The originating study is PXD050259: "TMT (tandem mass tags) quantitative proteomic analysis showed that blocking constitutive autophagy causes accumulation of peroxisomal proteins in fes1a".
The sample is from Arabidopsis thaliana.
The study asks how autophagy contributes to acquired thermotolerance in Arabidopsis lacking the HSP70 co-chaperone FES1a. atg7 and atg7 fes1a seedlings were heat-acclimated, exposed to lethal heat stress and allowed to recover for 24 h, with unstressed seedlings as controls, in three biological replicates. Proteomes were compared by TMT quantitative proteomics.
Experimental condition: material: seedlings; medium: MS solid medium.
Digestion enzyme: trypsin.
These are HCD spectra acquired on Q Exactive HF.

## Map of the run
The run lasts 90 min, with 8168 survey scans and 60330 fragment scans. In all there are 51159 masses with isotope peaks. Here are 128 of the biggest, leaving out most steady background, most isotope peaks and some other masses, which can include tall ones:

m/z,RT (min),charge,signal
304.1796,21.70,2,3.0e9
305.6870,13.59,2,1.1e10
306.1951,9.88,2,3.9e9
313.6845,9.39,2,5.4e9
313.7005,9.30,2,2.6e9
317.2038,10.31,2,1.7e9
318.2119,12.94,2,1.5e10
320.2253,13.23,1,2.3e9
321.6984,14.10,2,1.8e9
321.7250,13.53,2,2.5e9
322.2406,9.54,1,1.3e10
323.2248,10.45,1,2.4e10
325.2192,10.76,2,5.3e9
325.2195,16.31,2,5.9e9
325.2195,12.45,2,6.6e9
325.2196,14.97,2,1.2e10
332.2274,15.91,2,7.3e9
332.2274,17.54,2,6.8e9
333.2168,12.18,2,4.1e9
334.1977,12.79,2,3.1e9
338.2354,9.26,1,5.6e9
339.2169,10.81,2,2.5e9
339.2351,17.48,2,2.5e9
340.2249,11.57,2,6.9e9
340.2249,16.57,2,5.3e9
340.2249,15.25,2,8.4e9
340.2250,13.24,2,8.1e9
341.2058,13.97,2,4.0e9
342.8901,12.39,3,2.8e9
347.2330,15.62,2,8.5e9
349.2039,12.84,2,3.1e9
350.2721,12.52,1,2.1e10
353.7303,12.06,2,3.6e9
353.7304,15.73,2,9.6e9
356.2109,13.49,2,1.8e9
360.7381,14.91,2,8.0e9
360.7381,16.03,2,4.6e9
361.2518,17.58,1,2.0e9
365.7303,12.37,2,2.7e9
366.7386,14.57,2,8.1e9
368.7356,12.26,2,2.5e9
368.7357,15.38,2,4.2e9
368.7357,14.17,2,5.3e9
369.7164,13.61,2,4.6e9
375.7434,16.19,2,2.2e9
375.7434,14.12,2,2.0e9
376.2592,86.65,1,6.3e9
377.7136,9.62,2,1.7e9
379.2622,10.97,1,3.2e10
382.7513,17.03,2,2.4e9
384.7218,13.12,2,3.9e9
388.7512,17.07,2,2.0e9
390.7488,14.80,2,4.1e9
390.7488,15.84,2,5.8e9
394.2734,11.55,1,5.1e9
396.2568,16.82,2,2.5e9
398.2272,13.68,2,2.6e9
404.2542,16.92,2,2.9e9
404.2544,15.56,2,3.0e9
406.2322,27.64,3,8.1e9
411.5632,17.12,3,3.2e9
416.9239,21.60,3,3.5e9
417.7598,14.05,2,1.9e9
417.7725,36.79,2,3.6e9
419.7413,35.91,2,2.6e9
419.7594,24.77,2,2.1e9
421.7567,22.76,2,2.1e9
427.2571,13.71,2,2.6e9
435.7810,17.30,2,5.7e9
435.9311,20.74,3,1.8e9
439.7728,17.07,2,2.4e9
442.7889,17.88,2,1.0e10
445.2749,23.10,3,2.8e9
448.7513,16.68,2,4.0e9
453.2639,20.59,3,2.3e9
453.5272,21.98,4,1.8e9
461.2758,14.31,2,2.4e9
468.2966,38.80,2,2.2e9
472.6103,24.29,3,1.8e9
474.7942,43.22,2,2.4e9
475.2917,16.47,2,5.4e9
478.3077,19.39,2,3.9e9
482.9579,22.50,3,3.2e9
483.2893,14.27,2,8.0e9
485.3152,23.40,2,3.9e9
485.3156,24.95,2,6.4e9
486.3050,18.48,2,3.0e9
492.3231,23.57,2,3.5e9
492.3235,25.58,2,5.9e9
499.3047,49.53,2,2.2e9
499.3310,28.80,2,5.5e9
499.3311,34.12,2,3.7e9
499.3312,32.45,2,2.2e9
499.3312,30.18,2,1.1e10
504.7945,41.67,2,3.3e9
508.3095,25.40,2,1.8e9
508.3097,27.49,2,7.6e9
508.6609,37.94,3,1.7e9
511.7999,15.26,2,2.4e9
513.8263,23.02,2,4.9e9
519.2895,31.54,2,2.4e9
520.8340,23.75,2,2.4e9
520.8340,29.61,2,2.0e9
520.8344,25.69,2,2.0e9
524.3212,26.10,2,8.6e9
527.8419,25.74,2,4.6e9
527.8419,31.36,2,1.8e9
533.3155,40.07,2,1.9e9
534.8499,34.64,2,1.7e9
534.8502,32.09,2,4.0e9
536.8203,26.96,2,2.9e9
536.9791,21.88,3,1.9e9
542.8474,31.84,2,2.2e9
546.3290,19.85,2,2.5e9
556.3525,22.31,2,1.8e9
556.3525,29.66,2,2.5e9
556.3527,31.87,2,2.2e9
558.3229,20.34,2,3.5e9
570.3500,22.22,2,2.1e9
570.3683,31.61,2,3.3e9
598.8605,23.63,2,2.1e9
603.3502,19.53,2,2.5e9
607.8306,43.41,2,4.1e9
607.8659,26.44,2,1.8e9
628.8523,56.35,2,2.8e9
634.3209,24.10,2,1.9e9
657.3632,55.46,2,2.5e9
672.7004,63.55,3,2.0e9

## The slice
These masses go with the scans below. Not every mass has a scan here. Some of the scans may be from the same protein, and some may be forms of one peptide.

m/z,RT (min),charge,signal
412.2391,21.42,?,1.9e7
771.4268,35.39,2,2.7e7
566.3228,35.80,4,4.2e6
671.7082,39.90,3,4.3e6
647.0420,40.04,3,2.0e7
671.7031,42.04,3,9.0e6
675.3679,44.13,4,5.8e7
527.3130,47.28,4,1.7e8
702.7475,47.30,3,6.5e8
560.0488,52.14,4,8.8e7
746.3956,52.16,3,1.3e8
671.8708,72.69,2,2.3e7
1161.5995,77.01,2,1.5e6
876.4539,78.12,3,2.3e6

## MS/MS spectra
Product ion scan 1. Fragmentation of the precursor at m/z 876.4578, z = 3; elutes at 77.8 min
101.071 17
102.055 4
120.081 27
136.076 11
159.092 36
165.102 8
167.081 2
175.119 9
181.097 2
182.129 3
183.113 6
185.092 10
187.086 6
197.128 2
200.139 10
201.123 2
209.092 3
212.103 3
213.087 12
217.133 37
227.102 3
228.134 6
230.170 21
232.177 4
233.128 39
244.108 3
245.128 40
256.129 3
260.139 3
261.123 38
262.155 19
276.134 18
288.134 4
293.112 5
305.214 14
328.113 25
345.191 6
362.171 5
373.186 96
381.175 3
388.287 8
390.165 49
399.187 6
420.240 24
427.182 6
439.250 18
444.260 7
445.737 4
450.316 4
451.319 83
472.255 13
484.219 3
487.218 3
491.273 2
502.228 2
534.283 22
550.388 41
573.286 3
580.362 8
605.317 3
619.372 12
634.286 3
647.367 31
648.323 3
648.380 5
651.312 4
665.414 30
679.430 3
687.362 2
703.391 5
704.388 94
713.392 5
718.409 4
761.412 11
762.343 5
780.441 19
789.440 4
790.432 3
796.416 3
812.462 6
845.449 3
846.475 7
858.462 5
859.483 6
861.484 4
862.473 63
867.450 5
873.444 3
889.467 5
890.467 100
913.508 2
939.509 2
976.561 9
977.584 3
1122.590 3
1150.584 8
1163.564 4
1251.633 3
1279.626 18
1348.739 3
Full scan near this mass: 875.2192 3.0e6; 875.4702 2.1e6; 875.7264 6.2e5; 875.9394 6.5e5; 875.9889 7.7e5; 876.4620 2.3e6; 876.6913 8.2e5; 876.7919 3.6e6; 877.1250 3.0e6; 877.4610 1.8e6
Assignments:
* 451.32 = y1 +K(+304.21)
* 550.39 = y2 +V
* 665.41 = y3 +D
* 780.44 = y4 +D
* 439.25 = y5 2+ +P
* 976.56 = y6 +V
* 1348.74 = y9 +PFQ
* 420.24 = b1 +(+304.21)-N(+0.98)
* 534.28 = b2 +N
* 647.37 = b3 +L
* 704.39 = b4 +G
* 890.47 = b5 +W
* 1150.58 = b7 +PY
* 1279.63 = b8 +E
* 859.48 = y5-H2O
* 687.36 = b4-NH3
* 873.44 = b5-NH3
* 619.37 = a3
* 862.47 = a5
* 1122.59 = a7
* 1251.63 = a8
* 185.09 = int PD-CO
* 197.13 = int VP
* 200.14 = int NL-CO
* 209.09 = int EP-H2O
* 213.09 = int PD
* 217.13 = int PF-CO
* 227.10 = int EP
* 228.13 = int NL
* 233.13 = int PY-CO
* 244.11 = int GW
* 245.13 = int PF
* 261.12 = int PY
* 276.13 = int FQ
* 293.11 = int YE
* 328.11 = int PDD
* 373.19 = int PFQ
* 390.17 = int PYE
* 427.18 = int VPDD
* 472.26 = int PFQV
* 487.22 = int PYEP
* 502.23 = int EPFQ
* 634.29 = int PYEPF
* 762.34 = int PYEPFQ
* 101.07 = imm. Q
* 102.06 = imm. E
* 120.08 = imm. F
* 136.08 = imm. Y
* 159.09 = imm. W
* 305.21 = tag ion
Hits:
1. (+304.21)-N(+0.98)NLGWPYEPFQVPDDVK(+304.21), probability 0.95
From: Transketolase-1, chloroplastic (TKL-1, Q8RWV0)

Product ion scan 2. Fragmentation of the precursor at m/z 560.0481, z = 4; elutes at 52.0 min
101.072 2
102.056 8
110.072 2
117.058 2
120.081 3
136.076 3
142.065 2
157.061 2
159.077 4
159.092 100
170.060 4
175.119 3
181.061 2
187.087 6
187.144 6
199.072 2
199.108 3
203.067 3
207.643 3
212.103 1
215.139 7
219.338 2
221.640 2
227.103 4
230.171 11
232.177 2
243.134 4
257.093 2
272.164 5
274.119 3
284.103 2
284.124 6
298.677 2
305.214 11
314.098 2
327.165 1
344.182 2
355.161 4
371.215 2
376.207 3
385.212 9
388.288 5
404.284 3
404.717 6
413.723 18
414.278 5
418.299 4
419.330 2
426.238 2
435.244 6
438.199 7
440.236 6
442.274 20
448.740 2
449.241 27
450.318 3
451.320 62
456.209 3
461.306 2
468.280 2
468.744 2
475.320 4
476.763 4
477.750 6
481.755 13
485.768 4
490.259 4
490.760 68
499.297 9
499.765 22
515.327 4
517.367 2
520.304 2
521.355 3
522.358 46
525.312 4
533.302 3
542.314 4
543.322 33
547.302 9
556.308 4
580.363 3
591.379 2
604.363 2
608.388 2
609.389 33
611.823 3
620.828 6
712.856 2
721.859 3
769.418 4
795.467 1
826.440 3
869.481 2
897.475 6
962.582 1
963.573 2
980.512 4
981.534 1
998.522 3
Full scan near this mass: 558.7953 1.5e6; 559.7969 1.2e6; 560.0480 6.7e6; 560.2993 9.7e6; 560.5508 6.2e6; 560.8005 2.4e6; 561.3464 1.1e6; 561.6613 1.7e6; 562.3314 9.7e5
Assignments:
* 451.32 = y1 +K(+304.21)
* 522.36 = y2 +A
* 609.39 = y3 +S
* 795.47 = y4 +W
* 442.27 = b1 +(+304.21)-H
* 221.64 = b1 2+
* 543.32 = b2 +T
* 272.16 = b2 2+
* 769.42 = b4 +PE
* 385.21 = b4 2+
* 826.44 = b5 +G
* 413.72 = b5 2+
* 897.48 = b6 +A
* 449.24 = b6 2+
* 998.52 = b7 +T
* 499.77 = b7 2+
* 556.31 = b8 2+ +L
* 620.83 = b9 2+ +E
* 721.86 = b11 2+ +SD
* 591.38 = y3-H2O
* 490.26 = y6-H2O 2+
* 525.31 = b2-H2O
* 376.21 = b4-H2O 2+
* 404.72 = b5-H2O 2+
* 440.24 = b6-H2O 2+
* 980.51 = b7-H2O
* 490.76 = b7-H2O 2+
* 547.30 = b8-H2O 2+
* 611.82 = b9-H2O 2+
* 712.86 = b11-H2O 2+
* 414.28 = a1
* 515.33 = a2
* 869.48 = a6
* 159.08 = int SA
* 187.14 = int TL-CO
* 199.11 = int TP
* 203.07 = int SD
* 215.14 = int TL
* 227.10 = int PE
* 243.13 = int LE
* 274.12 = int WS
* 284.12 = int PEG
* 344.18 = int TLE
* 355.16 = int PEGA
* 456.21 = int PEGAT
* 102.06 = imm. E
* 110.07 = imm. H
* 159.09 = imm. W
* 305.21 = tag ion
Hits:
1. (+304.21)-HTPEGATLESDWSAK(+304.21), probability 0.99
From: Transketolase-1, chloroplastic (TKL-1, Q8RWV0)

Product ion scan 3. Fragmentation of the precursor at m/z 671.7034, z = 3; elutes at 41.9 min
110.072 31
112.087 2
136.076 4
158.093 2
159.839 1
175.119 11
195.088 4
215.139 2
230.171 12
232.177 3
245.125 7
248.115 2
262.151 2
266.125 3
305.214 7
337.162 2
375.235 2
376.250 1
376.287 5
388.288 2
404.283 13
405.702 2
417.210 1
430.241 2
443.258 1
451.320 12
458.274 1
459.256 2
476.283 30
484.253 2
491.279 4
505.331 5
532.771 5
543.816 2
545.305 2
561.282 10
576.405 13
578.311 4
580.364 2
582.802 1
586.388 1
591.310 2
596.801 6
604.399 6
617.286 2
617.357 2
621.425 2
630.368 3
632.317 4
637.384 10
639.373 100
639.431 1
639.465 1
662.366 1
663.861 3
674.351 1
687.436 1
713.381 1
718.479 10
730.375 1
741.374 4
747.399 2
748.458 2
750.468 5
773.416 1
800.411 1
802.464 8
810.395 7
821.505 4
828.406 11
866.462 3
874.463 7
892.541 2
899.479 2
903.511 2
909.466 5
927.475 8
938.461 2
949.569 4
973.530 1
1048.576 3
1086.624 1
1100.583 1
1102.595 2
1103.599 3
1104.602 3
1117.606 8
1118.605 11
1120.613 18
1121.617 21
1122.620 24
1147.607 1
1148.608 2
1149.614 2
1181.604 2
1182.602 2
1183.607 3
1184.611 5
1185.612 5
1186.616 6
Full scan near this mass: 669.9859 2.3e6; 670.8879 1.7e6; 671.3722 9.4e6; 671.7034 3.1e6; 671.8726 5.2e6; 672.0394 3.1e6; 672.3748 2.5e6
Assignments:
* 451.32 = y1 +K(+304.21)
* 580.36 = y2 +E
* 637.38 = y3 +G
* 750.47 = y4 +L
* 821.51 = y5 +A
* 892.54 = y6 +A
* 949.57 = y7 +G
* 1086.62 = y8 +H
* 543.82 = y8 2+
* 376.25 = b1 +(+304.21)-A
* 491.28 = b2 +N(+0.98)
* 578.31 = b3 +S
* 741.37 = b4 +Y
* 828.41 = b5 +S
* 927.48 = b6 +V
* 532.77 = b7 2+ +H
* 561.28 = b8 2+ +G
* 596.80 = b9 2+ +A
* 632.32 = b10 2+ +A
* 810.40 = b5-H2O
* 909.47 = b6-H2O
* 713.38 = a4
* 800.41 = a5
* 899.48 = a6
* 266.13 = int HGA
* 337.16 = int HGAA
* 110.07 = imm. H
* 136.08 = imm. Y
* 305.21 = tag ion
Hits:
1. (+304.21)-AN(+0.98)SYSVHGAALGEK(+304.21), probability 0.99
From: Transketolase-1, chloroplastic (TKL-1, Q8RWV0) (or a close relative)

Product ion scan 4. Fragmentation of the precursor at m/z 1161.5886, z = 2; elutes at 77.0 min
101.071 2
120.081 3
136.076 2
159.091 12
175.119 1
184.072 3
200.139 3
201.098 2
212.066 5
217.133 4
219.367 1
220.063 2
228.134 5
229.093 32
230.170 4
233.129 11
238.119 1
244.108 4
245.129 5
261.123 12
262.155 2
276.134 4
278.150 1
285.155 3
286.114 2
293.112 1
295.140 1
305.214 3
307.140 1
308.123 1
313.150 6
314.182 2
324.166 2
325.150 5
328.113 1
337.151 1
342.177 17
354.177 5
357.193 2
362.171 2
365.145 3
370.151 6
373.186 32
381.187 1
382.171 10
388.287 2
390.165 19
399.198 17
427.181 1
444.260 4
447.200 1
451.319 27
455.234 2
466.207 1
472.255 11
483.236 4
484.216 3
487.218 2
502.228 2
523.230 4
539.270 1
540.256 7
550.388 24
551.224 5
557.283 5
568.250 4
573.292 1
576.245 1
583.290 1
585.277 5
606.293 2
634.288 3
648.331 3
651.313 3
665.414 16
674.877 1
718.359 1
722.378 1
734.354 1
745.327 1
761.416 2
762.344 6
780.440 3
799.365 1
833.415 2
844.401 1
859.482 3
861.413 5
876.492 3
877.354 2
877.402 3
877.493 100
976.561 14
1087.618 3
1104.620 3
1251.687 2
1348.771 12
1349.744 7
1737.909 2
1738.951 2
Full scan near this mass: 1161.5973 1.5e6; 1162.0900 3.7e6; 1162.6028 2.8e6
Compared with scan 1, the neutral mass is about 305.19 Da lighter. Recurring here: that scan's y1, y2, y3, y4 and y6. Moved by the same mass: that scan's b2 to 229.09, b3 to 342.18, b4 to 399.20, b5 to 585.28.
Assignments:
* 451.32 = y1 +K(+304.21)
* 550.39 = y2 +V
* 665.41 = y3 +D
* 780.44 = y4 +D
* 877.49 = y5 +P
* 976.56 = y6 +V
* 1104.62 = y7 +Q
* 1251.69 = y8 +F
* 674.88 = y9 2+ +P
* 1737.91 = y12 +PYE
* 229.09 = b2 +NN
* 342.18 = b3 +L
* 399.20 = b4 +G
* 585.28 = b5 +W
* 859.48 = y5-H2O
* 212.07 = b2-NH3
* 324.17 = b3-H2O
* 325.15 = b3-NH3
* 381.19 = b4-H2O
* 382.17 = b4-NH3
* 568.25 = b5-NH3
* 201.10 = a2
* 314.18 = a3
* 557.28 = a5
* 200.14 = int NL-CO
* 217.13 = int PF-CO
* 228.13 = int NL
* 233.13 = int PY-CO
* 244.11 = int GW
* 245.13 = int PF
* 261.12 = int PY
* 276.13 = int FQ
* 285.16 = int NLG
* 293.11 = int YE
* 328.11 = int PDD
* 357.19 = int LGW
* 373.19 = int PFQ
* 390.17 = int PYE
* 427.18 = int VPDD
* 447.20 = int WPY
* 472.26 = int PFQV
* 487.22 = int PYEP
* 502.23 = int EPFQ
* 576.25 = int WPYE
* 634.29 = int PYEPF
* 762.34 = int PYEPFQ
* 101.07 = imm. Q
* 120.08 = imm. F
* 136.08 = imm. Y
* 159.09 = imm. W
* 305.21 = tag ion
Hits:
1. NNLGWPYEPFQVPDDVK(+304.21), probability 0.99
From: Transketolase-1, chloroplastic (TKL-1, Q8RWV0)

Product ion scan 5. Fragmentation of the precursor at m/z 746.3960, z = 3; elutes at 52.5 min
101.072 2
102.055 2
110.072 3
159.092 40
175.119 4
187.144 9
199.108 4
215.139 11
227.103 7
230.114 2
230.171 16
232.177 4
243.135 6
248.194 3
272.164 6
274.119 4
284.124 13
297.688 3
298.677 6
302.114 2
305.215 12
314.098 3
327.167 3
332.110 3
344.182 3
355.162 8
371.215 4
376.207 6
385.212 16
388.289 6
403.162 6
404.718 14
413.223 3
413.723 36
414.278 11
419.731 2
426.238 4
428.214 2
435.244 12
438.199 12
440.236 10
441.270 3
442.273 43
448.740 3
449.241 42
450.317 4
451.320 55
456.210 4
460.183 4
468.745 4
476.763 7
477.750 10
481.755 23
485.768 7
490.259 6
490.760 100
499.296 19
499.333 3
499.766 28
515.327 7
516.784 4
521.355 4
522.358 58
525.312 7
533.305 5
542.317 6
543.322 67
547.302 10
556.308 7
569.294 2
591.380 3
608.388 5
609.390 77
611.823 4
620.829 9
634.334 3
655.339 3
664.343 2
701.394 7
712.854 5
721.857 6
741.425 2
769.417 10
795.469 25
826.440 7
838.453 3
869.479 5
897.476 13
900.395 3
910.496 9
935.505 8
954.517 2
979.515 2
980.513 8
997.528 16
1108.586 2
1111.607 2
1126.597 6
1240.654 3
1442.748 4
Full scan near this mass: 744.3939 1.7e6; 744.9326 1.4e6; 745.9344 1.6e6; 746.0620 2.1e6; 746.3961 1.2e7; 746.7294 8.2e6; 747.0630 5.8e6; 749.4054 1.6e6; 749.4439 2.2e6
Same neutral mass as scan 2, in a different charge state and at about the same time. Recurring here: that scan's b7 2+, b8 2+, b9 2+, b11 2+, y1, y2, y3 and y4.
Assignments:
* 451.32 = y1 +K(+304.21)
* 522.36 = y2 +A
* 609.39 = y3 +S
* 795.47 = y4 +W
* 910.50 = y5 +D
* 997.53 = y6 +S
* 442.27 = b1 +(+304.21)-H
* 543.32 = b2 +T
* 272.16 = b2 2+
* 769.42 = b4 +PE
* 385.21 = b4 2+
* 826.44 = b5 +G
* 413.72 = b5 2+
* 897.48 = b6 +A
* 449.24 = b6 2+
* 499.77 = b7 2+ +T
* 1111.61 = b8 +L
* 556.31 = b8 2+
* 1240.65 = b9 +E
* 620.83 = b9 2+
* 664.34 = b10 2+ +S
* 721.86 = b11 2+ +D
* 591.38 = y3-H2O
* 979.52 = y6-H2O
* 490.26 = y6-H2O 2+
* 525.31 = b2-H2O
* 376.21 = b4-H2O 2+
* 404.72 = b5-H2O 2+
* 440.24 = b6-H2O 2+
* 980.51 = b7-H2O
* 490.76 = b7-H2O 2+
* 547.30 = b8-H2O 2+
* 611.82 = b9-H2O 2+
* 655.34 = b10-H2O 2+
* 712.85 = b11-H2O 2+
* 414.28 = a1
* 515.33 = a2
* 741.43 = a4
* 869.48 = a6
* 187.14 = int TL-CO
* 199.11 = int TP
* 215.14 = int TL
* 227.10 = int PE
* 230.11 = int GAT
* 243.14 = int LE
* 274.12 = int WS
* 284.12 = int PEG
* 302.11 = int DW
* 314.10 = int ESD-H2O
* 332.11 = int ESD
* 344.18 = int TLE
* 355.16 = int PEGA
* 456.21 = int PEGAT
* 460.18 = int DWSA
* 569.29 = int PEGATL
* 102.06 = imm. E
* 110.07 = imm. H
* 159.09 = imm. W
* 305.22 = tag ion
Hits:
1. (+304.21)-HTPEGATLESDWSAK(+304.21), probability 0.99
From: Transketolase-1, chloroplastic (TKL-1, Q8RWV0)

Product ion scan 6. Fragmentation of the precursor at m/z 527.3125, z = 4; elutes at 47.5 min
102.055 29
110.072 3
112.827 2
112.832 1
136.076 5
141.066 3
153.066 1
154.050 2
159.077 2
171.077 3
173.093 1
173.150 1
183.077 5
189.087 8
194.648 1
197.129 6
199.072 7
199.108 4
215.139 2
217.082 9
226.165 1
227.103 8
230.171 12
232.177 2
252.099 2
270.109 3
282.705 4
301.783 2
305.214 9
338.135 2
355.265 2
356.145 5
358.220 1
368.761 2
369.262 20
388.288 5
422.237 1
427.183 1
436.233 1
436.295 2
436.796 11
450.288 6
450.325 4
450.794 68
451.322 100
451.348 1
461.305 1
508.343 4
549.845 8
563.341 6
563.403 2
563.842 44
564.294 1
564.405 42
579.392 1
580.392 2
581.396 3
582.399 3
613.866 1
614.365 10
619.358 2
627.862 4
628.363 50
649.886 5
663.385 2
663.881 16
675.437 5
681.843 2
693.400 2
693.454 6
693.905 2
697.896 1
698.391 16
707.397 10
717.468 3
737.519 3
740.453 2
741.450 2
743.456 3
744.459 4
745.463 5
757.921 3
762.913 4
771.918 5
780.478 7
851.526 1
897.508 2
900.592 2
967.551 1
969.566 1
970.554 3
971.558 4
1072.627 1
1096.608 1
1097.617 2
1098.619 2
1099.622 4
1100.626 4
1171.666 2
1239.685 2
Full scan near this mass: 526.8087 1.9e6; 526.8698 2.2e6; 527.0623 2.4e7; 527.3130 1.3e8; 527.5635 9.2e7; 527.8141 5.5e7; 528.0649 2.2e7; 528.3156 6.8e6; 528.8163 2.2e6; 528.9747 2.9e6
Assignments:
* 451.32 = y1 +K(+304.21)
* 226.17 = y1 2+
* 564.41 = y2 +L
* 282.71 = y2 2+
* 693.45 = y3 +E
* 780.48 = y4 +S
* 737.52 = b1 +(+304.21)-K(+304.21)
* 369.26 = b1 2+
* 450.79 = b2 2+ +Y
* 563.84 = b4 2+ +PE
* 628.36 = b5 2+ +E
* 663.88 = b6 2+ +A
* 707.40 = b7 2+ +S
* 771.92 = b8 2+ +E
* 675.44 = y3-H2O
* 619.36 = b5-H2O 2+
* 698.39 = b7-H2O 2+
* 762.91 = b8-H2O 2+
* 141.07 = int AS-H2O
* 159.08 = int AS
* 189.09 = int SE-CO
* 199.07 = int SE-H2O
* 199.11 = int PE-CO
* 217.08 = int SE
* 227.10 = int PE
* 338.14 = int PEE-H2O
* 356.15 = int PEE
* 427.18 = int PEEA
* 102.06 = imm. E
* 136.08 = imm. Y
* 305.21 = tag ion
Hits:
1. (+304.21)-K(+304.21)YPEEASELK(+304.21), probability 0.99
From: Transketolase-1, chloroplastic (TKL-1, Q8RWV0)

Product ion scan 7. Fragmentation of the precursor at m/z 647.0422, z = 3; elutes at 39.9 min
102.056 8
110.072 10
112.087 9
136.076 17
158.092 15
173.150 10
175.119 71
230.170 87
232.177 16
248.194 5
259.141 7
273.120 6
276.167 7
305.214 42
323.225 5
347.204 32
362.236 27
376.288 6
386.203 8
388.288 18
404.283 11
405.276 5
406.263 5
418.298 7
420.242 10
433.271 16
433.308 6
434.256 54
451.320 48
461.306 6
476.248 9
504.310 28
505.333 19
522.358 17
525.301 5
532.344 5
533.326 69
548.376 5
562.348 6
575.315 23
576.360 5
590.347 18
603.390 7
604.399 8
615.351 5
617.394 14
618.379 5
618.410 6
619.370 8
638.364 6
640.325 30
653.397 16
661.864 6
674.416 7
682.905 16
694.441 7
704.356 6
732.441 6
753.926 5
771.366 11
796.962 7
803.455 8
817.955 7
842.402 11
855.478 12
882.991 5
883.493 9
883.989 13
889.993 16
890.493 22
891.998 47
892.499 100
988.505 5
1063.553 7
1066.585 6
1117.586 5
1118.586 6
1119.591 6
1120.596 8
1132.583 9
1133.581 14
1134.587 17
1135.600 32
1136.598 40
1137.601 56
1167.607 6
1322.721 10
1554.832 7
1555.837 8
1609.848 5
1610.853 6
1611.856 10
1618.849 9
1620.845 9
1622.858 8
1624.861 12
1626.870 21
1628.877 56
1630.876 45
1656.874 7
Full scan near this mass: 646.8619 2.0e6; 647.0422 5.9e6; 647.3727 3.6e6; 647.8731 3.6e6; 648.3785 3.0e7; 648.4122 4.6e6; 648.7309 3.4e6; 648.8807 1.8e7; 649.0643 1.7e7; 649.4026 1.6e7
Assignments:
* 175.12 = y1 +R
* 276.17 = y2 +T
* 347.20 = y3 +A
* 476.25 = y4 +E
* 575.32 = y5 +V
* 704.36 = y6 +E
* 1322.72 = y9 +GEK(+304.21)
* 661.86 = y9 2+
* 753.93 = y11 2+ +AL
* 362.24 = b1 +(+304.21)-G
* 433.27 = b2 +A
* 504.31 = b3 +A
* 617.39 = b4 +L
* 674.42 = b5 +G
* 803.46 = b6 +E
* 618.38 = b7 2+ +K(+304.21)
* 682.91 = b8 2+ +E
* 732.44 = b9 2+ +V
* 796.96 = b10 2+ +E
* 158.09 = y1-NH3
* 259.14 = y2-NH3
* 405.28 = a2
* 619.37 = int GEK(+304.21)
* 102.06 = imm. E
* 112.09 = imm. R-NH3
* 305.21 = tag ion
Hits:
1. (+304.21)-GAALGEK(+304.21)EVEATR, probability 0.99
From: Transketolase-1, chloroplastic (TKL-1, Q8RWV0) (or a close relative)

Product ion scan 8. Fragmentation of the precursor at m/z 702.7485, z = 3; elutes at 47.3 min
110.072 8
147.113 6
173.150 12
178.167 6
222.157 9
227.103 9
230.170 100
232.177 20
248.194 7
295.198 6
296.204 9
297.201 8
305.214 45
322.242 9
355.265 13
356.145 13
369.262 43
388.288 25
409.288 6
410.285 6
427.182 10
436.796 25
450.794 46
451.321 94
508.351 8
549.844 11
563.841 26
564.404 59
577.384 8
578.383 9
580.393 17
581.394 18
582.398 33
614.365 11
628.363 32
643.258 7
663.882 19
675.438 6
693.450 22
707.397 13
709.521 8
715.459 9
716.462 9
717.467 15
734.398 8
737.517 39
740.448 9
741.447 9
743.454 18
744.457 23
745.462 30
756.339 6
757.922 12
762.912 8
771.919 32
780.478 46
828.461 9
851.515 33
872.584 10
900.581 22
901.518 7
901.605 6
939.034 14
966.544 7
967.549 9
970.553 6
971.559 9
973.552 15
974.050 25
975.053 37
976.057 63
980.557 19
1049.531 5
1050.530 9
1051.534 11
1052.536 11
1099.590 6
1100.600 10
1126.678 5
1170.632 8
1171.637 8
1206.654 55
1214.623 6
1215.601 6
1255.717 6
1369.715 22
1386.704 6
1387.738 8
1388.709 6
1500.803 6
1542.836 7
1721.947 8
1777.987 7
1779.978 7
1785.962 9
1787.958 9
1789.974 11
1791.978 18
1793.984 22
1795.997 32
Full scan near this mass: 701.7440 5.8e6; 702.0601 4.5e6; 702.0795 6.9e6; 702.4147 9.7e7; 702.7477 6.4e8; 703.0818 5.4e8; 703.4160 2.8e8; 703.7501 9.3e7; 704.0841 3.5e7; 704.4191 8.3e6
The same neutral mass as scan 6, in a different charge state and at about the same time. The peaks in common include that scan's b5 2+, b6 2+, b7 2+, b8 2+, y1, y2, y3 and y4.
Assignments:
* 451.32 = y1 +K(+304.21)
* 564.40 = y2 +L
* 693.45 = y3 +E
* 780.48 = y4 +S
* 851.52 = y5 +A
* 980.56 = y6 +E
* 1206.65 = y8 +PE
* 1369.72 = y9 +Y
* 737.52 = b1 +(+304.21)-K(+304.21)
* 369.26 = b1 2+
* 900.58 = b2 +Y
* 450.79 = b2 2+
* 1126.68 = b4 +PE
* 563.84 = b4 2+
* 1255.72 = b5 +E
* 628.36 = b5 2+
* 663.88 = b6 2+ +A
* 707.40 = b7 2+ +S
* 1542.84 = b8 +E
* 771.92 = b8 2+
* 828.46 = b9 2+ +L
* 675.44 = y3-H2O
* 762.91 = b8-H2O 2+
* 709.52 = a1
* 872.58 = a2
* 356.15 = int PEE
* 427.18 = int PEEA
* 643.26 = int PEEASE
* 305.21 = tag ion
Hits:
1. (+304.21)-K(+304.21)YPEEASELK(+304.21), probability 0.99
From: Transketolase-1, chloroplastic (TKL-1, Q8RWV0)

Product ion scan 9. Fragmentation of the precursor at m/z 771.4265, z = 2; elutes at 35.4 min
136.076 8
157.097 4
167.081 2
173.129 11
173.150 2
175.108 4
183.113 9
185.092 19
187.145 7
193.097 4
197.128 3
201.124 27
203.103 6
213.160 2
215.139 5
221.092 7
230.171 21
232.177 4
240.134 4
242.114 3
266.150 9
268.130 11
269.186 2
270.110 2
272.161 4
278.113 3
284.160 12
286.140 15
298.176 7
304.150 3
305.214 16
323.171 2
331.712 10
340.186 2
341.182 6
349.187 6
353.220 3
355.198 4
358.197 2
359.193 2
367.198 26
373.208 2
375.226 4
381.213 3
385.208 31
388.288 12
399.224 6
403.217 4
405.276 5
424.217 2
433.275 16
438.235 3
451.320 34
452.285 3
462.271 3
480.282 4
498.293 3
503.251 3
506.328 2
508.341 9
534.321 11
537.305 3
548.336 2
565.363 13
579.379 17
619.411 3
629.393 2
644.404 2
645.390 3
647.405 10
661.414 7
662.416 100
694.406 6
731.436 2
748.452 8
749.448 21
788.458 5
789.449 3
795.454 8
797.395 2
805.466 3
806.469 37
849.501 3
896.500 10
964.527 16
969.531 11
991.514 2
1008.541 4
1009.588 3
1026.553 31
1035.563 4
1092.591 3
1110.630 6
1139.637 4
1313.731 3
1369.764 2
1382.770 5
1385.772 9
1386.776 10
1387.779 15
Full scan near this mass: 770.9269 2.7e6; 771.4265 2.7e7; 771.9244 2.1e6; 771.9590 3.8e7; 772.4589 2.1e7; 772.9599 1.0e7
Assignments:
* 451.32 = y1 +K(+304.21)
* 565.36 = y2 +N
* 662.42 = y3 +P
* 749.45 = y4 +S
* 806.47 = y5 +G
* 969.53 = y6 +Y
* 1026.55 = y7 +G
* 1139.64 = y8 +I
* 201.12 = b2 +VT
* 403.22 = b4 +TT
* 548.34 = y2-NH3
* 644.40 = y3-H2O
* 645.39 = y3-NH3
* 731.44 = y4-H2O
* 788.46 = y5-H2O
* 789.45 = y5-NH3
* 1008.54 = y7-H2O
* 183.11 = b2-H2O
* 284.16 = b3-H2O
* 385.21 = b4-H2O
* 498.29 = b5-H2O
* 173.13 = a2
* 375.23 = a4
* 157.10 = int SP-CO
* 167.08 = int SP-H2O
* 175.11 = int TT-CO
* 185.09 = int SP
* 187.15 = int TI-CO
* 193.10 = int GY-CO
* 197.13 = int TI-H2O
* 203.10 = int TT
* 215.14 = int TI
* 221.09 = int GY
* 242.11 = int GSP
* 272.16 = int TIG
* 278.11 = int GYG
* 286.14 = int TTT-H2O
* 304.15 = int TTT
* 373.21 = int TTIG
* 136.08 = imm. Y
* 305.21 = tag ion
Hits:
1. VTTTIGYGSPNK(+304.21), probability 0.99
From: Transketolase-1, chloroplastic (TKL-1, Q8RWV0) (or a close relative)

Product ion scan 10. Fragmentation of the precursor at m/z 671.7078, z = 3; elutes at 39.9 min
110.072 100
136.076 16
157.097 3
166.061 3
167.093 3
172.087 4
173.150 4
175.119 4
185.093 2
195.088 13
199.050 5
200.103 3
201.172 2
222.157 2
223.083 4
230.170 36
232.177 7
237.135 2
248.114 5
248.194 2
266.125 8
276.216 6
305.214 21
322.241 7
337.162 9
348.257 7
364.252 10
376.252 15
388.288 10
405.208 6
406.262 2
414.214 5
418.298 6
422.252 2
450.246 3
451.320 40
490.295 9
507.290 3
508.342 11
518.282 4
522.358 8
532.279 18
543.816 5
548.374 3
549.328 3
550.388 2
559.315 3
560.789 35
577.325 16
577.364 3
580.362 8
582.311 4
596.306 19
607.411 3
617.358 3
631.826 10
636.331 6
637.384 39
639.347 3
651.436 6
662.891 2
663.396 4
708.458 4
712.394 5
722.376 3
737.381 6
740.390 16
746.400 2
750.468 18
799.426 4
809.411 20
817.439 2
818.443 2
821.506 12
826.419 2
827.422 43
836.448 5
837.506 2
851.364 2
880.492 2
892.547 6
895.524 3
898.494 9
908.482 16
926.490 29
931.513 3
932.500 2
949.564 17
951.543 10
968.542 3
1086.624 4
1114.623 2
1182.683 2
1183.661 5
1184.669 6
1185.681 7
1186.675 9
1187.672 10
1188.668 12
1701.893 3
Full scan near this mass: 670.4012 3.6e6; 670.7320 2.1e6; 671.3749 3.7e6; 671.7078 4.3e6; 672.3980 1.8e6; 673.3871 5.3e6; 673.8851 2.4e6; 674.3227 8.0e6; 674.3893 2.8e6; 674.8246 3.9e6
Assignments:
* 451.32 = y1 +K(+304.21)
* 580.36 = y2 +E
* 637.38 = y3 +G
* 750.47 = y4 +L
* 821.51 = y5 +A
* 892.55 = y6 +A
* 949.56 = y7 +G
* 1086.62 = y8 +H
* 543.82 = y8 2+
* 1185.68 = y9 +V
* 376.25 = b1 +(+304.21)-A
* 490.30 = b2 +N
* 577.33 = b3 +S
* 740.39 = b4 +Y
* 827.42 = b5 +S
* 926.49 = b6 +V
* 532.28 = b7 2+ +H
* 560.79 = b8 2+ +G
* 596.31 = b9 2+ +A
* 631.83 = b10 2+ +A
* 559.32 = b3-H2O
* 722.38 = b4-H2O
* 809.41 = b5-H2O
* 908.48 = b6-H2O
* 348.26 = a1
* 549.33 = a3
* 712.39 = a4
* 799.43 = a5
* 898.49 = a6
* 167.09 = int HG-CO
* 195.09 = int HG
* 200.10 = int GAA
* 237.14 = int VH
* 266.13 = int HGA
* 337.16 = int HGAA
* 110.07 = imm. H
* 136.08 = imm. Y
* 305.21 = tag ion
* 1186.68 = y9 M+1
* 1187.67 = y9 M+2
* 1188.67 = y9 M+3
Hits:
1. (+304.21)-ANSYSVHGAALGEK(+304.21) via the M+1 peak, probability 0.99
From: Transketolase-1, chloroplastic (TKL-1, Q8RWV0) (or a close relative)

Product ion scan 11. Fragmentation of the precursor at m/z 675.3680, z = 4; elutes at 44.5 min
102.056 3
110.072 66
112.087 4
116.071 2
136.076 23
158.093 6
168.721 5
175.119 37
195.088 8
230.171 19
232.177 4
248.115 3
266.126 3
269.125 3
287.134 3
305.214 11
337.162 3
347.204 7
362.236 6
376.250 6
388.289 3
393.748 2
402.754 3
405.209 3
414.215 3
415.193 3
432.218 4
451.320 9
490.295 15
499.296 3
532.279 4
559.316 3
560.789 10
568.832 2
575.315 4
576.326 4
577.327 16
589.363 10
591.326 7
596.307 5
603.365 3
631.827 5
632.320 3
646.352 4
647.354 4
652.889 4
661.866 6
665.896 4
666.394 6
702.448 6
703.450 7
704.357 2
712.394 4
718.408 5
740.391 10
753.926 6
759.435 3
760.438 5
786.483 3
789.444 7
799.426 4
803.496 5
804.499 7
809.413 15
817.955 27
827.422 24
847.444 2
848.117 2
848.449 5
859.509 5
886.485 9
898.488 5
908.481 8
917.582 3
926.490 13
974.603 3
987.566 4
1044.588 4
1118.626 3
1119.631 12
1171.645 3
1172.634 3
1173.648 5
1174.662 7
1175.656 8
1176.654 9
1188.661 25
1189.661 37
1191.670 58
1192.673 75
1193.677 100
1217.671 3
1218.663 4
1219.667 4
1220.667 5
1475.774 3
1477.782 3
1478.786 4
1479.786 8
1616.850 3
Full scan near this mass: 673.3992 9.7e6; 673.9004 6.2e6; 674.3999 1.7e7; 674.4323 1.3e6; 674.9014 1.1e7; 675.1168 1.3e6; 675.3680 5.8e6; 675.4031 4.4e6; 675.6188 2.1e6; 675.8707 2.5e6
Assignments:
* 175.12 = y1 +R
* 347.20 = y3 +AT
* 575.32 = y5 +VE
* 704.36 = y6 +E
* 568.83 = y7 2+ +K(+304.21)
* 661.87 = y9 2+ +GE
* 718.41 = y10 2+ +L
* 753.93 = y11 2+ +A
* 789.44 = y12 2+ +A
* 817.96 = y13 2+ +G
* 886.49 = y14 2+ +H
* 591.33 = y14 3+
* 376.25 = b1 +(+304.21)-A
* 490.30 = b2 +N
* 577.33 = b3 +S
* 740.39 = b4 +Y
* 827.42 = b5 +S
* 926.49 = b6 +V
* 532.28 = b7 2+ +H
* 560.79 = b8 2+ +G
* 596.31 = b9 2+ +A
* 631.83 = b10 2+ +A
* 158.09 = y1-NH3
* 1119.63 = y7-NH3
* 559.32 = b3-H2O
* 809.41 = b5-H2O
* 908.48 = b6-H2O
* 712.39 = a4
* 799.43 = a5
* 266.13 = int HGA
* 337.16 = int HGAA
* 102.06 = imm. E
* 110.07 = imm. H
* 112.09 = imm. R-NH3
* 136.08 = imm. Y
* 305.21 = tag ion
Hits:
1. (+304.21)-ANSYSVHGAALGEK(+304.21)EVEATR via the M+1 peak, probability 0.98
From: Transketolase-1, chloroplastic (TKL-1, Q8RWV0) (or a close relative)

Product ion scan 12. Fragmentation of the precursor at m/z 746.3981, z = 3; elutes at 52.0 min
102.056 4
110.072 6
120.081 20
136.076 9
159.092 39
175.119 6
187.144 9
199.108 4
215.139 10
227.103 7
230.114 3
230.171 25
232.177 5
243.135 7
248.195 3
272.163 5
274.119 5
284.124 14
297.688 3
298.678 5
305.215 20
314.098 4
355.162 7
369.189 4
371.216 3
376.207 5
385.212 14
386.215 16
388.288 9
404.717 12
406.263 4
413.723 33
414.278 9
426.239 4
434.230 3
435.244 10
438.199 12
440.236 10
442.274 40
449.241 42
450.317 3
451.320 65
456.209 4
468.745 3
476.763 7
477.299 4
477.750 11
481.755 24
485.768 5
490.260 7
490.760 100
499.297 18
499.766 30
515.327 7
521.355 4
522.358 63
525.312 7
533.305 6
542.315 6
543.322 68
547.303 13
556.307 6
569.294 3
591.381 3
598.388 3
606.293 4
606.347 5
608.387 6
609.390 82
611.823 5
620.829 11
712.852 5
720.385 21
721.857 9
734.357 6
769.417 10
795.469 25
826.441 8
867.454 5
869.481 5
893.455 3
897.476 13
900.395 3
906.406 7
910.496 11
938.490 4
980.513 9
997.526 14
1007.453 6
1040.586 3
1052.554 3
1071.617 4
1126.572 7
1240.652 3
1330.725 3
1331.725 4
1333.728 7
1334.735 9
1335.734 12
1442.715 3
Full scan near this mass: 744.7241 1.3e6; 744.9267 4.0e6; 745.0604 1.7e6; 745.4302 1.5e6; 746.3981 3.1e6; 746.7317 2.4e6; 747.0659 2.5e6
Same precursor as scan 5. Shared peaks include scan 5's b9 2+, b11 2+, y1, y2, y3, y4, y5 and y6.
Assignments:
* 451.32 = y1 +K(+304.21)
* 522.36 = y2 +A
* 609.39 = y3 +S
* 795.47 = y4 +W
* 910.50 = y5 +D
* 997.53 = y6 +S
* 1126.57 = y7 +E
* 442.27 = b1 +(+304.21)-H
* 543.32 = b2 +T
* 272.16 = b2 2+
* 769.42 = b4 +PE
* 385.21 = b4 2+
* 826.44 = b5 +G
* 413.72 = b5 2+
* 897.48 = b6 +A
* 449.24 = b6 2+
* 499.77 = b7 2+ +T
* 556.31 = b8 2+ +L
* 1240.65 = b9 +E
* 620.83 = b9 2+
* 1442.72 = b11 +SD
* 721.86 = b11 2+
* 591.38 = y3-H2O
* 490.26 = y6-H2O 2+
* 525.31 = b2-H2O
* 376.21 = b4-H2O 2+
* 404.72 = b5-H2O 2+
* 440.24 = b6-H2O 2+
* 980.51 = b7-H2O
* 490.76 = b7-H2O 2+
* 547.30 = b8-H2O 2+
* 611.82 = b9-H2O 2+
* 712.85 = b11-H2O 2+
* 414.28 = a1
* 515.33 = a2
* 869.48 = a6
* 187.14 = int TL-CO
* 199.11 = int TP
* 215.14 = int TL
* 227.10 = int PE
* 230.11 = int GAT
* 243.14 = int LE
* 274.12 = int WS
* 284.12 = int PEG
* 355.16 = int PEGA
* 456.21 = int PEGAT
* 569.29 = int PEGATL
* 102.06 = imm. E
* 110.07 = imm. H
* 159.09 = imm. W
* 305.22 = tag ion
Hits:
1. (+304.21)-HTPEGATLESDWSAK(+304.21), probability 0.99
From: Transketolase-1, chloroplastic (TKL-1, Q8RWV0)

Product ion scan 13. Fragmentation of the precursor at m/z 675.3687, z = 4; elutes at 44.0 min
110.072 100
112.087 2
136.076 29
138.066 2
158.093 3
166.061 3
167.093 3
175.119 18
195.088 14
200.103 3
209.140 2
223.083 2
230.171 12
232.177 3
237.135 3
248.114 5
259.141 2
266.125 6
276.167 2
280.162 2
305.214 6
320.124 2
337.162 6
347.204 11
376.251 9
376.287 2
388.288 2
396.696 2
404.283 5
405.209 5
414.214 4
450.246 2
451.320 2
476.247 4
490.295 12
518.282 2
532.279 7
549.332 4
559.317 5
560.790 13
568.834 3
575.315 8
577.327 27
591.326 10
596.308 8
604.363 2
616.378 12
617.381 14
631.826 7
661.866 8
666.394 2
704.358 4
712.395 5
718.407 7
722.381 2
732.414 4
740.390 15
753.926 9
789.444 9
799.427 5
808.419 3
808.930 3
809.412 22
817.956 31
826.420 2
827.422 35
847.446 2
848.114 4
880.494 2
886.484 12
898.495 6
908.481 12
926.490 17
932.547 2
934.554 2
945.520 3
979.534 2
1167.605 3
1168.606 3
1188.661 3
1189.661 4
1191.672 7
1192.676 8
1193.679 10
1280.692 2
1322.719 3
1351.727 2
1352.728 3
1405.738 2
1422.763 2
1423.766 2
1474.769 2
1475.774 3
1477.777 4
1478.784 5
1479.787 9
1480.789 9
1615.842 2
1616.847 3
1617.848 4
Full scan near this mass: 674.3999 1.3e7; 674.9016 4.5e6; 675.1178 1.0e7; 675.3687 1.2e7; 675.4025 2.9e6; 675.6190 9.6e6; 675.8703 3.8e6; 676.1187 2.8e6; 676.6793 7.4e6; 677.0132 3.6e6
Assignments:
* 175.12 = y1 +R
* 276.17 = y2 +T
* 347.20 = y3 +A
* 476.25 = y4 +E
* 575.32 = y5 +V
* 704.36 = y6 +E
* 568.83 = y7 2+ +K(+304.21)
* 1322.72 = y9 +GE
* 661.87 = y9 2+
* 718.41 = y10 2+ +L
* 753.93 = y11 2+ +A
* 789.44 = y12 2+ +A
* 817.96 = y13 2+ +G
* 886.48 = y14 2+ +H
* 591.33 = y14 3+
* 979.53 = y16 2+ +SV
* 376.25 = b1 +(+304.21)-A
* 490.30 = b2 +N
* 577.33 = b3 +S
* 740.39 = b4 +Y
* 827.42 = b5 +S
* 926.49 = b6 +V
* 532.28 = b7 2+ +H
* 560.79 = b8 2+ +G
* 596.31 = b9 2+ +A
* 631.83 = b10 2+ +A
* 158.09 = y1-NH3
* 259.14 = y2-NH3
* 559.32 = b3-H2O
* 722.38 = b4-H2O
* 809.41 = b5-H2O
* 908.48 = b6-H2O
* 1167.61 = b17-NH3 2+
* 549.33 = a3
* 712.40 = a4
* 799.43 = a5
* 898.50 = a6
* 167.09 = int HG-CO
* 195.09 = int HG
* 200.10 = int GAA
* 209.14 = int VH-CO
* 237.14 = int VH
* 266.13 = int HGA
* 337.16 = int HGAA
* 110.07 = imm. H
* 112.09 = imm. R-NH3
* 136.08 = imm. Y
* 305.21 = tag ion
Hits:
1. (+304.21)-ANSYSVHGAALGEK(+304.21)EVEATR via the M+1 peak, probability 0.99
From: Transketolase-1, chloroplastic (TKL-1, Q8RWV0) (or a close relative)

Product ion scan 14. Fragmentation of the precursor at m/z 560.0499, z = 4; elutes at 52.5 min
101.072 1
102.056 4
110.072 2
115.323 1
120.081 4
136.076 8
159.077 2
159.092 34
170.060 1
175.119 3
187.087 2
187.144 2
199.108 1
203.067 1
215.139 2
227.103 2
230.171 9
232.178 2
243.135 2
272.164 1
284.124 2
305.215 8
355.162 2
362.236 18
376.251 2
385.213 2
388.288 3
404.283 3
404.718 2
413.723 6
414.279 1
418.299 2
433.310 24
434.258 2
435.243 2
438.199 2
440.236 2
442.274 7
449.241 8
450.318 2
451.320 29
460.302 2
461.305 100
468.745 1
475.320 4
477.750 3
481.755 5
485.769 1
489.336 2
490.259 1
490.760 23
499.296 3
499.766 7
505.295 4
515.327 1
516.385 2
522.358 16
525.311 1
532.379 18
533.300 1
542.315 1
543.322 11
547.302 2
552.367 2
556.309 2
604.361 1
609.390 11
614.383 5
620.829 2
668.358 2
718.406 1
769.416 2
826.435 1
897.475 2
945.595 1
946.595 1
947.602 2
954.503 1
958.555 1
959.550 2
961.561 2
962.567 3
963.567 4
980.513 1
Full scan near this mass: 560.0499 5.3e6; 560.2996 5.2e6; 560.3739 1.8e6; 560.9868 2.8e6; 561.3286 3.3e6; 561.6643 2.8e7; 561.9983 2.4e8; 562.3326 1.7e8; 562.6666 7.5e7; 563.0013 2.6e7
The same neutral mass as scan 12, at another charge. Shared peaks include that scan's b6, b6 2+, b7 2+, b8 2+, b9 2+, y1, y2 and y3.
Assignments:
* 451.32 = y1 +K(+304.21)
* 522.36 = y2 +A
* 609.39 = y3 +S
* 442.27 = b1 +(+304.21)-H
* 543.32 = b2 +T
* 272.16 = b2 2+
* 769.42 = b4 +PE
* 385.21 = b4 2+
* 826.44 = b5 +G
* 413.72 = b5 2+
* 897.48 = b6 +A
* 449.24 = b6 2+
* 499.77 = b7 2+ +T
* 556.31 = b8 2+ +L
* 620.83 = b9 2+ +E
* 433.31 = y1-H2O
* 490.26 = y6-H2O 2+
* 525.31 = b2-H2O
* 404.72 = b5-H2O 2+
* 440.24 = b6-H2O 2+
* 980.51 = b7-H2O
* 490.76 = b7-H2O 2+
* 547.30 = b8-H2O 2+
* 414.28 = a1
* 515.33 = a2
* 284.12 = int PEG
* 355.16 = int PEGA
* 102.06 = imm. E
* 110.07 = imm. H
* 159.09 = imm. W
* 305.22 = tag ion
Hits:
1. (+304.21)-HTPEGATLESDWSAK(+304.21), probability 0.99
From: Transketolase-1, chloroplastic (TKL-1, Q8RWV0)

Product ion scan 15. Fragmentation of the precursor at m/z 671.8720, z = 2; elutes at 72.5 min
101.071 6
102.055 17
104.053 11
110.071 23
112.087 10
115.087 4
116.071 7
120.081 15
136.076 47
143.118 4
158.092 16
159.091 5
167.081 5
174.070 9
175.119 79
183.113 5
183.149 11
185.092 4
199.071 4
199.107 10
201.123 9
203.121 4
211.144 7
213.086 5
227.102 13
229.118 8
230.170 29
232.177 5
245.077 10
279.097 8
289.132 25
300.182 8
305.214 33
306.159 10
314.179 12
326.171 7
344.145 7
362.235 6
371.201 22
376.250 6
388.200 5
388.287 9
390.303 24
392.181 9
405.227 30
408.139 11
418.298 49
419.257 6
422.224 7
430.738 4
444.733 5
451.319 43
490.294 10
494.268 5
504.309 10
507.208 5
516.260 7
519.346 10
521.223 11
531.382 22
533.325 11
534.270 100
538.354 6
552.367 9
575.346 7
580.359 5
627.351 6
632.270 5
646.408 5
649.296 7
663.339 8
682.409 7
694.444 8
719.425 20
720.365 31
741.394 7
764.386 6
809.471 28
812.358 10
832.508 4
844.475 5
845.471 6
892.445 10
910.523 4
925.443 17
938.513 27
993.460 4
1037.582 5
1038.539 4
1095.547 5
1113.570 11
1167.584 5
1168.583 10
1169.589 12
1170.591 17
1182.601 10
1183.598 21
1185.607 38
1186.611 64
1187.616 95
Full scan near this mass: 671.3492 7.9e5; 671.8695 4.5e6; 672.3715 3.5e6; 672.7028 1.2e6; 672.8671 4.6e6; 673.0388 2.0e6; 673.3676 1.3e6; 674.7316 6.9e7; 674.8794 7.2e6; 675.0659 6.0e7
Assignments:
* 175.12 = y1 +R
* 306.16 = y2 +M
* 405.23 = y3 +V
* 534.27 = y4 +E
* 649.30 = y5 +D
* 812.36 = y6 +Y
* 925.44 = y7 +L
* 418.30 = b1 +(+304.21)-I
* 531.38 = b2 +L
* 694.44 = b3 +Y
* 809.47 = b4 +D
* 938.51 = b5 +E
* 1037.58 = b6 +V
* 158.09 = y1-NH3
* 289.13 = y2-NH3
* 388.20 = y3-NH3
* 516.26 = y4-H2O
* 632.27 = y5-NH3
* 390.30 = a1
* 910.52 = a5
* 344.15 = int DEV
* 392.18 = int LYD
* 408.14 = int YDE
* 507.21 = int YDEV
* 521.22 = int LYDE
* 102.06 = imm. E
* 104.05 = imm. M
* 112.09 = imm. R-NH3
* 136.08 = imm. Y
* 305.21 = tag ion
Hits:
1. (+304.21)-ILYDEVMR, probability 0.99
From: Transketolase-1, chloroplastic (TKL-1, Q8RWV0)

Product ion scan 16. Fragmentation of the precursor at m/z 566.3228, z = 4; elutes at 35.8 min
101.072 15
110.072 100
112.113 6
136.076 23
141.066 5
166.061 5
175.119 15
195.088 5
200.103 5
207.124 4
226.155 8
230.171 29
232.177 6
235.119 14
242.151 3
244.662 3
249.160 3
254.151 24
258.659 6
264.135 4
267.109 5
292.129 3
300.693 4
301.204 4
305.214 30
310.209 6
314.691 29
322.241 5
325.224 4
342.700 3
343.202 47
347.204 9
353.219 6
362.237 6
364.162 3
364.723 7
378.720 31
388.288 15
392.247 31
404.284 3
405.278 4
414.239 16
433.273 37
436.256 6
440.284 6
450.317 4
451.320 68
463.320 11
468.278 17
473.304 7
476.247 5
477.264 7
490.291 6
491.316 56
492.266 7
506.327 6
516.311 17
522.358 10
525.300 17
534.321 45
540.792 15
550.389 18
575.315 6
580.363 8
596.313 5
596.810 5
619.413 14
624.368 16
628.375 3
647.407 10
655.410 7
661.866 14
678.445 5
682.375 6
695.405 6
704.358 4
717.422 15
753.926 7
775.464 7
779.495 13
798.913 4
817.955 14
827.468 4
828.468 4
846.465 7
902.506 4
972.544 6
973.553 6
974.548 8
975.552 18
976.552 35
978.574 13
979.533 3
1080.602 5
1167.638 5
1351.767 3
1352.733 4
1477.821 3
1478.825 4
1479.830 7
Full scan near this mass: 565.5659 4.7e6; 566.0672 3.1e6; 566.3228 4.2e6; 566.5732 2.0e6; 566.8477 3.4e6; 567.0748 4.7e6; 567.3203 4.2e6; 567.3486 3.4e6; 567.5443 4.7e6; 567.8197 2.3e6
Compared with scan 7, the neutral mass is about 323.16 Da heavier. Recurring here: that scan's y1, y3, y4, y5, y6, y9 2+ and y11 2+. Moved by the same mass: scan 7's b3 to 827.47 (b6 here).
Assignments:
* 175.12 = y1 +R
* 347.20 = y3 +AT
* 476.25 = y4 +E
* 575.32 = y5 +V
* 704.36 = y6 +E
* 661.87 = y9 2+ +GEK(+304.21)
* 753.93 = y11 2+ +AL
* 817.96 = y13 2+ +GA
* 392.25 = b1 +(+304.21)-S
* 491.32 = b2 +V
* 628.38 = b3 +H
* 314.69 = b3 2+
* 343.20 = b4 2+ +G
* 378.72 = b5 2+ +A
* 827.47 = b6 +A
* 414.24 = b6 2+
* 473.30 = b2-H2O
* 490.29 = b8-H2O 2+
* 463.32 = a2
* 200.10 = int GAA
* 242.15 = int ALG
* 110.07 = imm. H
* 305.21 = tag ion
Hits:
1. (+304.21)-SVHGAALGEK(+304.21)EVEATR, probability 0.99
From: Transketolase-1, chloroplastic (TKL-1, Q8RWV0) (or a close relative)

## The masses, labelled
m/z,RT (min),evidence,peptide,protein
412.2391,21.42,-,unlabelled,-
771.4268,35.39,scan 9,VTTTIGYGSPNK(+304.21),TKL-1 (or a close relative)
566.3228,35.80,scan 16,(+304.21)-SVHGAALGEK(+304.21)EVEATR,TKL-1 (or a close relative)
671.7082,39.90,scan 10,(+304.21)-ANSYSVHGAALGEK(+304.21) via the M+1 peak,TKL-1 (or a close relative)
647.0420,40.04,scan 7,(+304.21)-GAALGEK(+304.21)EVEATR,TKL-1 (or a close relative)
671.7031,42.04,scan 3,(+304.21)-AN(+0.98)SYSVHGAALGEK(+304.21),TKL-1 (or a close relative)
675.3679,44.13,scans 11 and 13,(+304.21)-ANSYSVHGAALGEK(+304.21)EVEATR via the M+1 peak,TKL-1 (or a close relative)
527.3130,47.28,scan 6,(+304.21)-K(+304.21)YPEEASELK(+304.21),TKL-1
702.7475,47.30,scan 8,(+304.21)-K(+304.21)YPEEASELK(+304.21),TKL-1
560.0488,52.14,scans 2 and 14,(+304.21)-HTPEGATLESDWSAK(+304.21),TKL-1
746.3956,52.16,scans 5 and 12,(+304.21)-HTPEGATLESDWSAK(+304.21),TKL-1
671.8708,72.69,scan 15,(+304.21)-ILYDEVMR,TKL-1
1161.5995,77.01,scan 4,NNLGWPYEPFQVPDDVK(+304.21),TKL-1
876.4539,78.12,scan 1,(+304.21)-N(+0.98)NLGWPYEPFQVPDDVK(+304.21),TKL-1

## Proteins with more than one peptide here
- Scans 1, 2, 3, 4, 5, 6, 7, 8, 9, 10, 11, 12, 13, 14, 15 and 16: 9 peptides of Transketolase-1, chloroplastic (TKL-1, Q8RWV0). These scans cover residues 116-123, 322-370, 376-390 and 397-406 of its 741 residues. 5 of the peptides could also come from a close relative.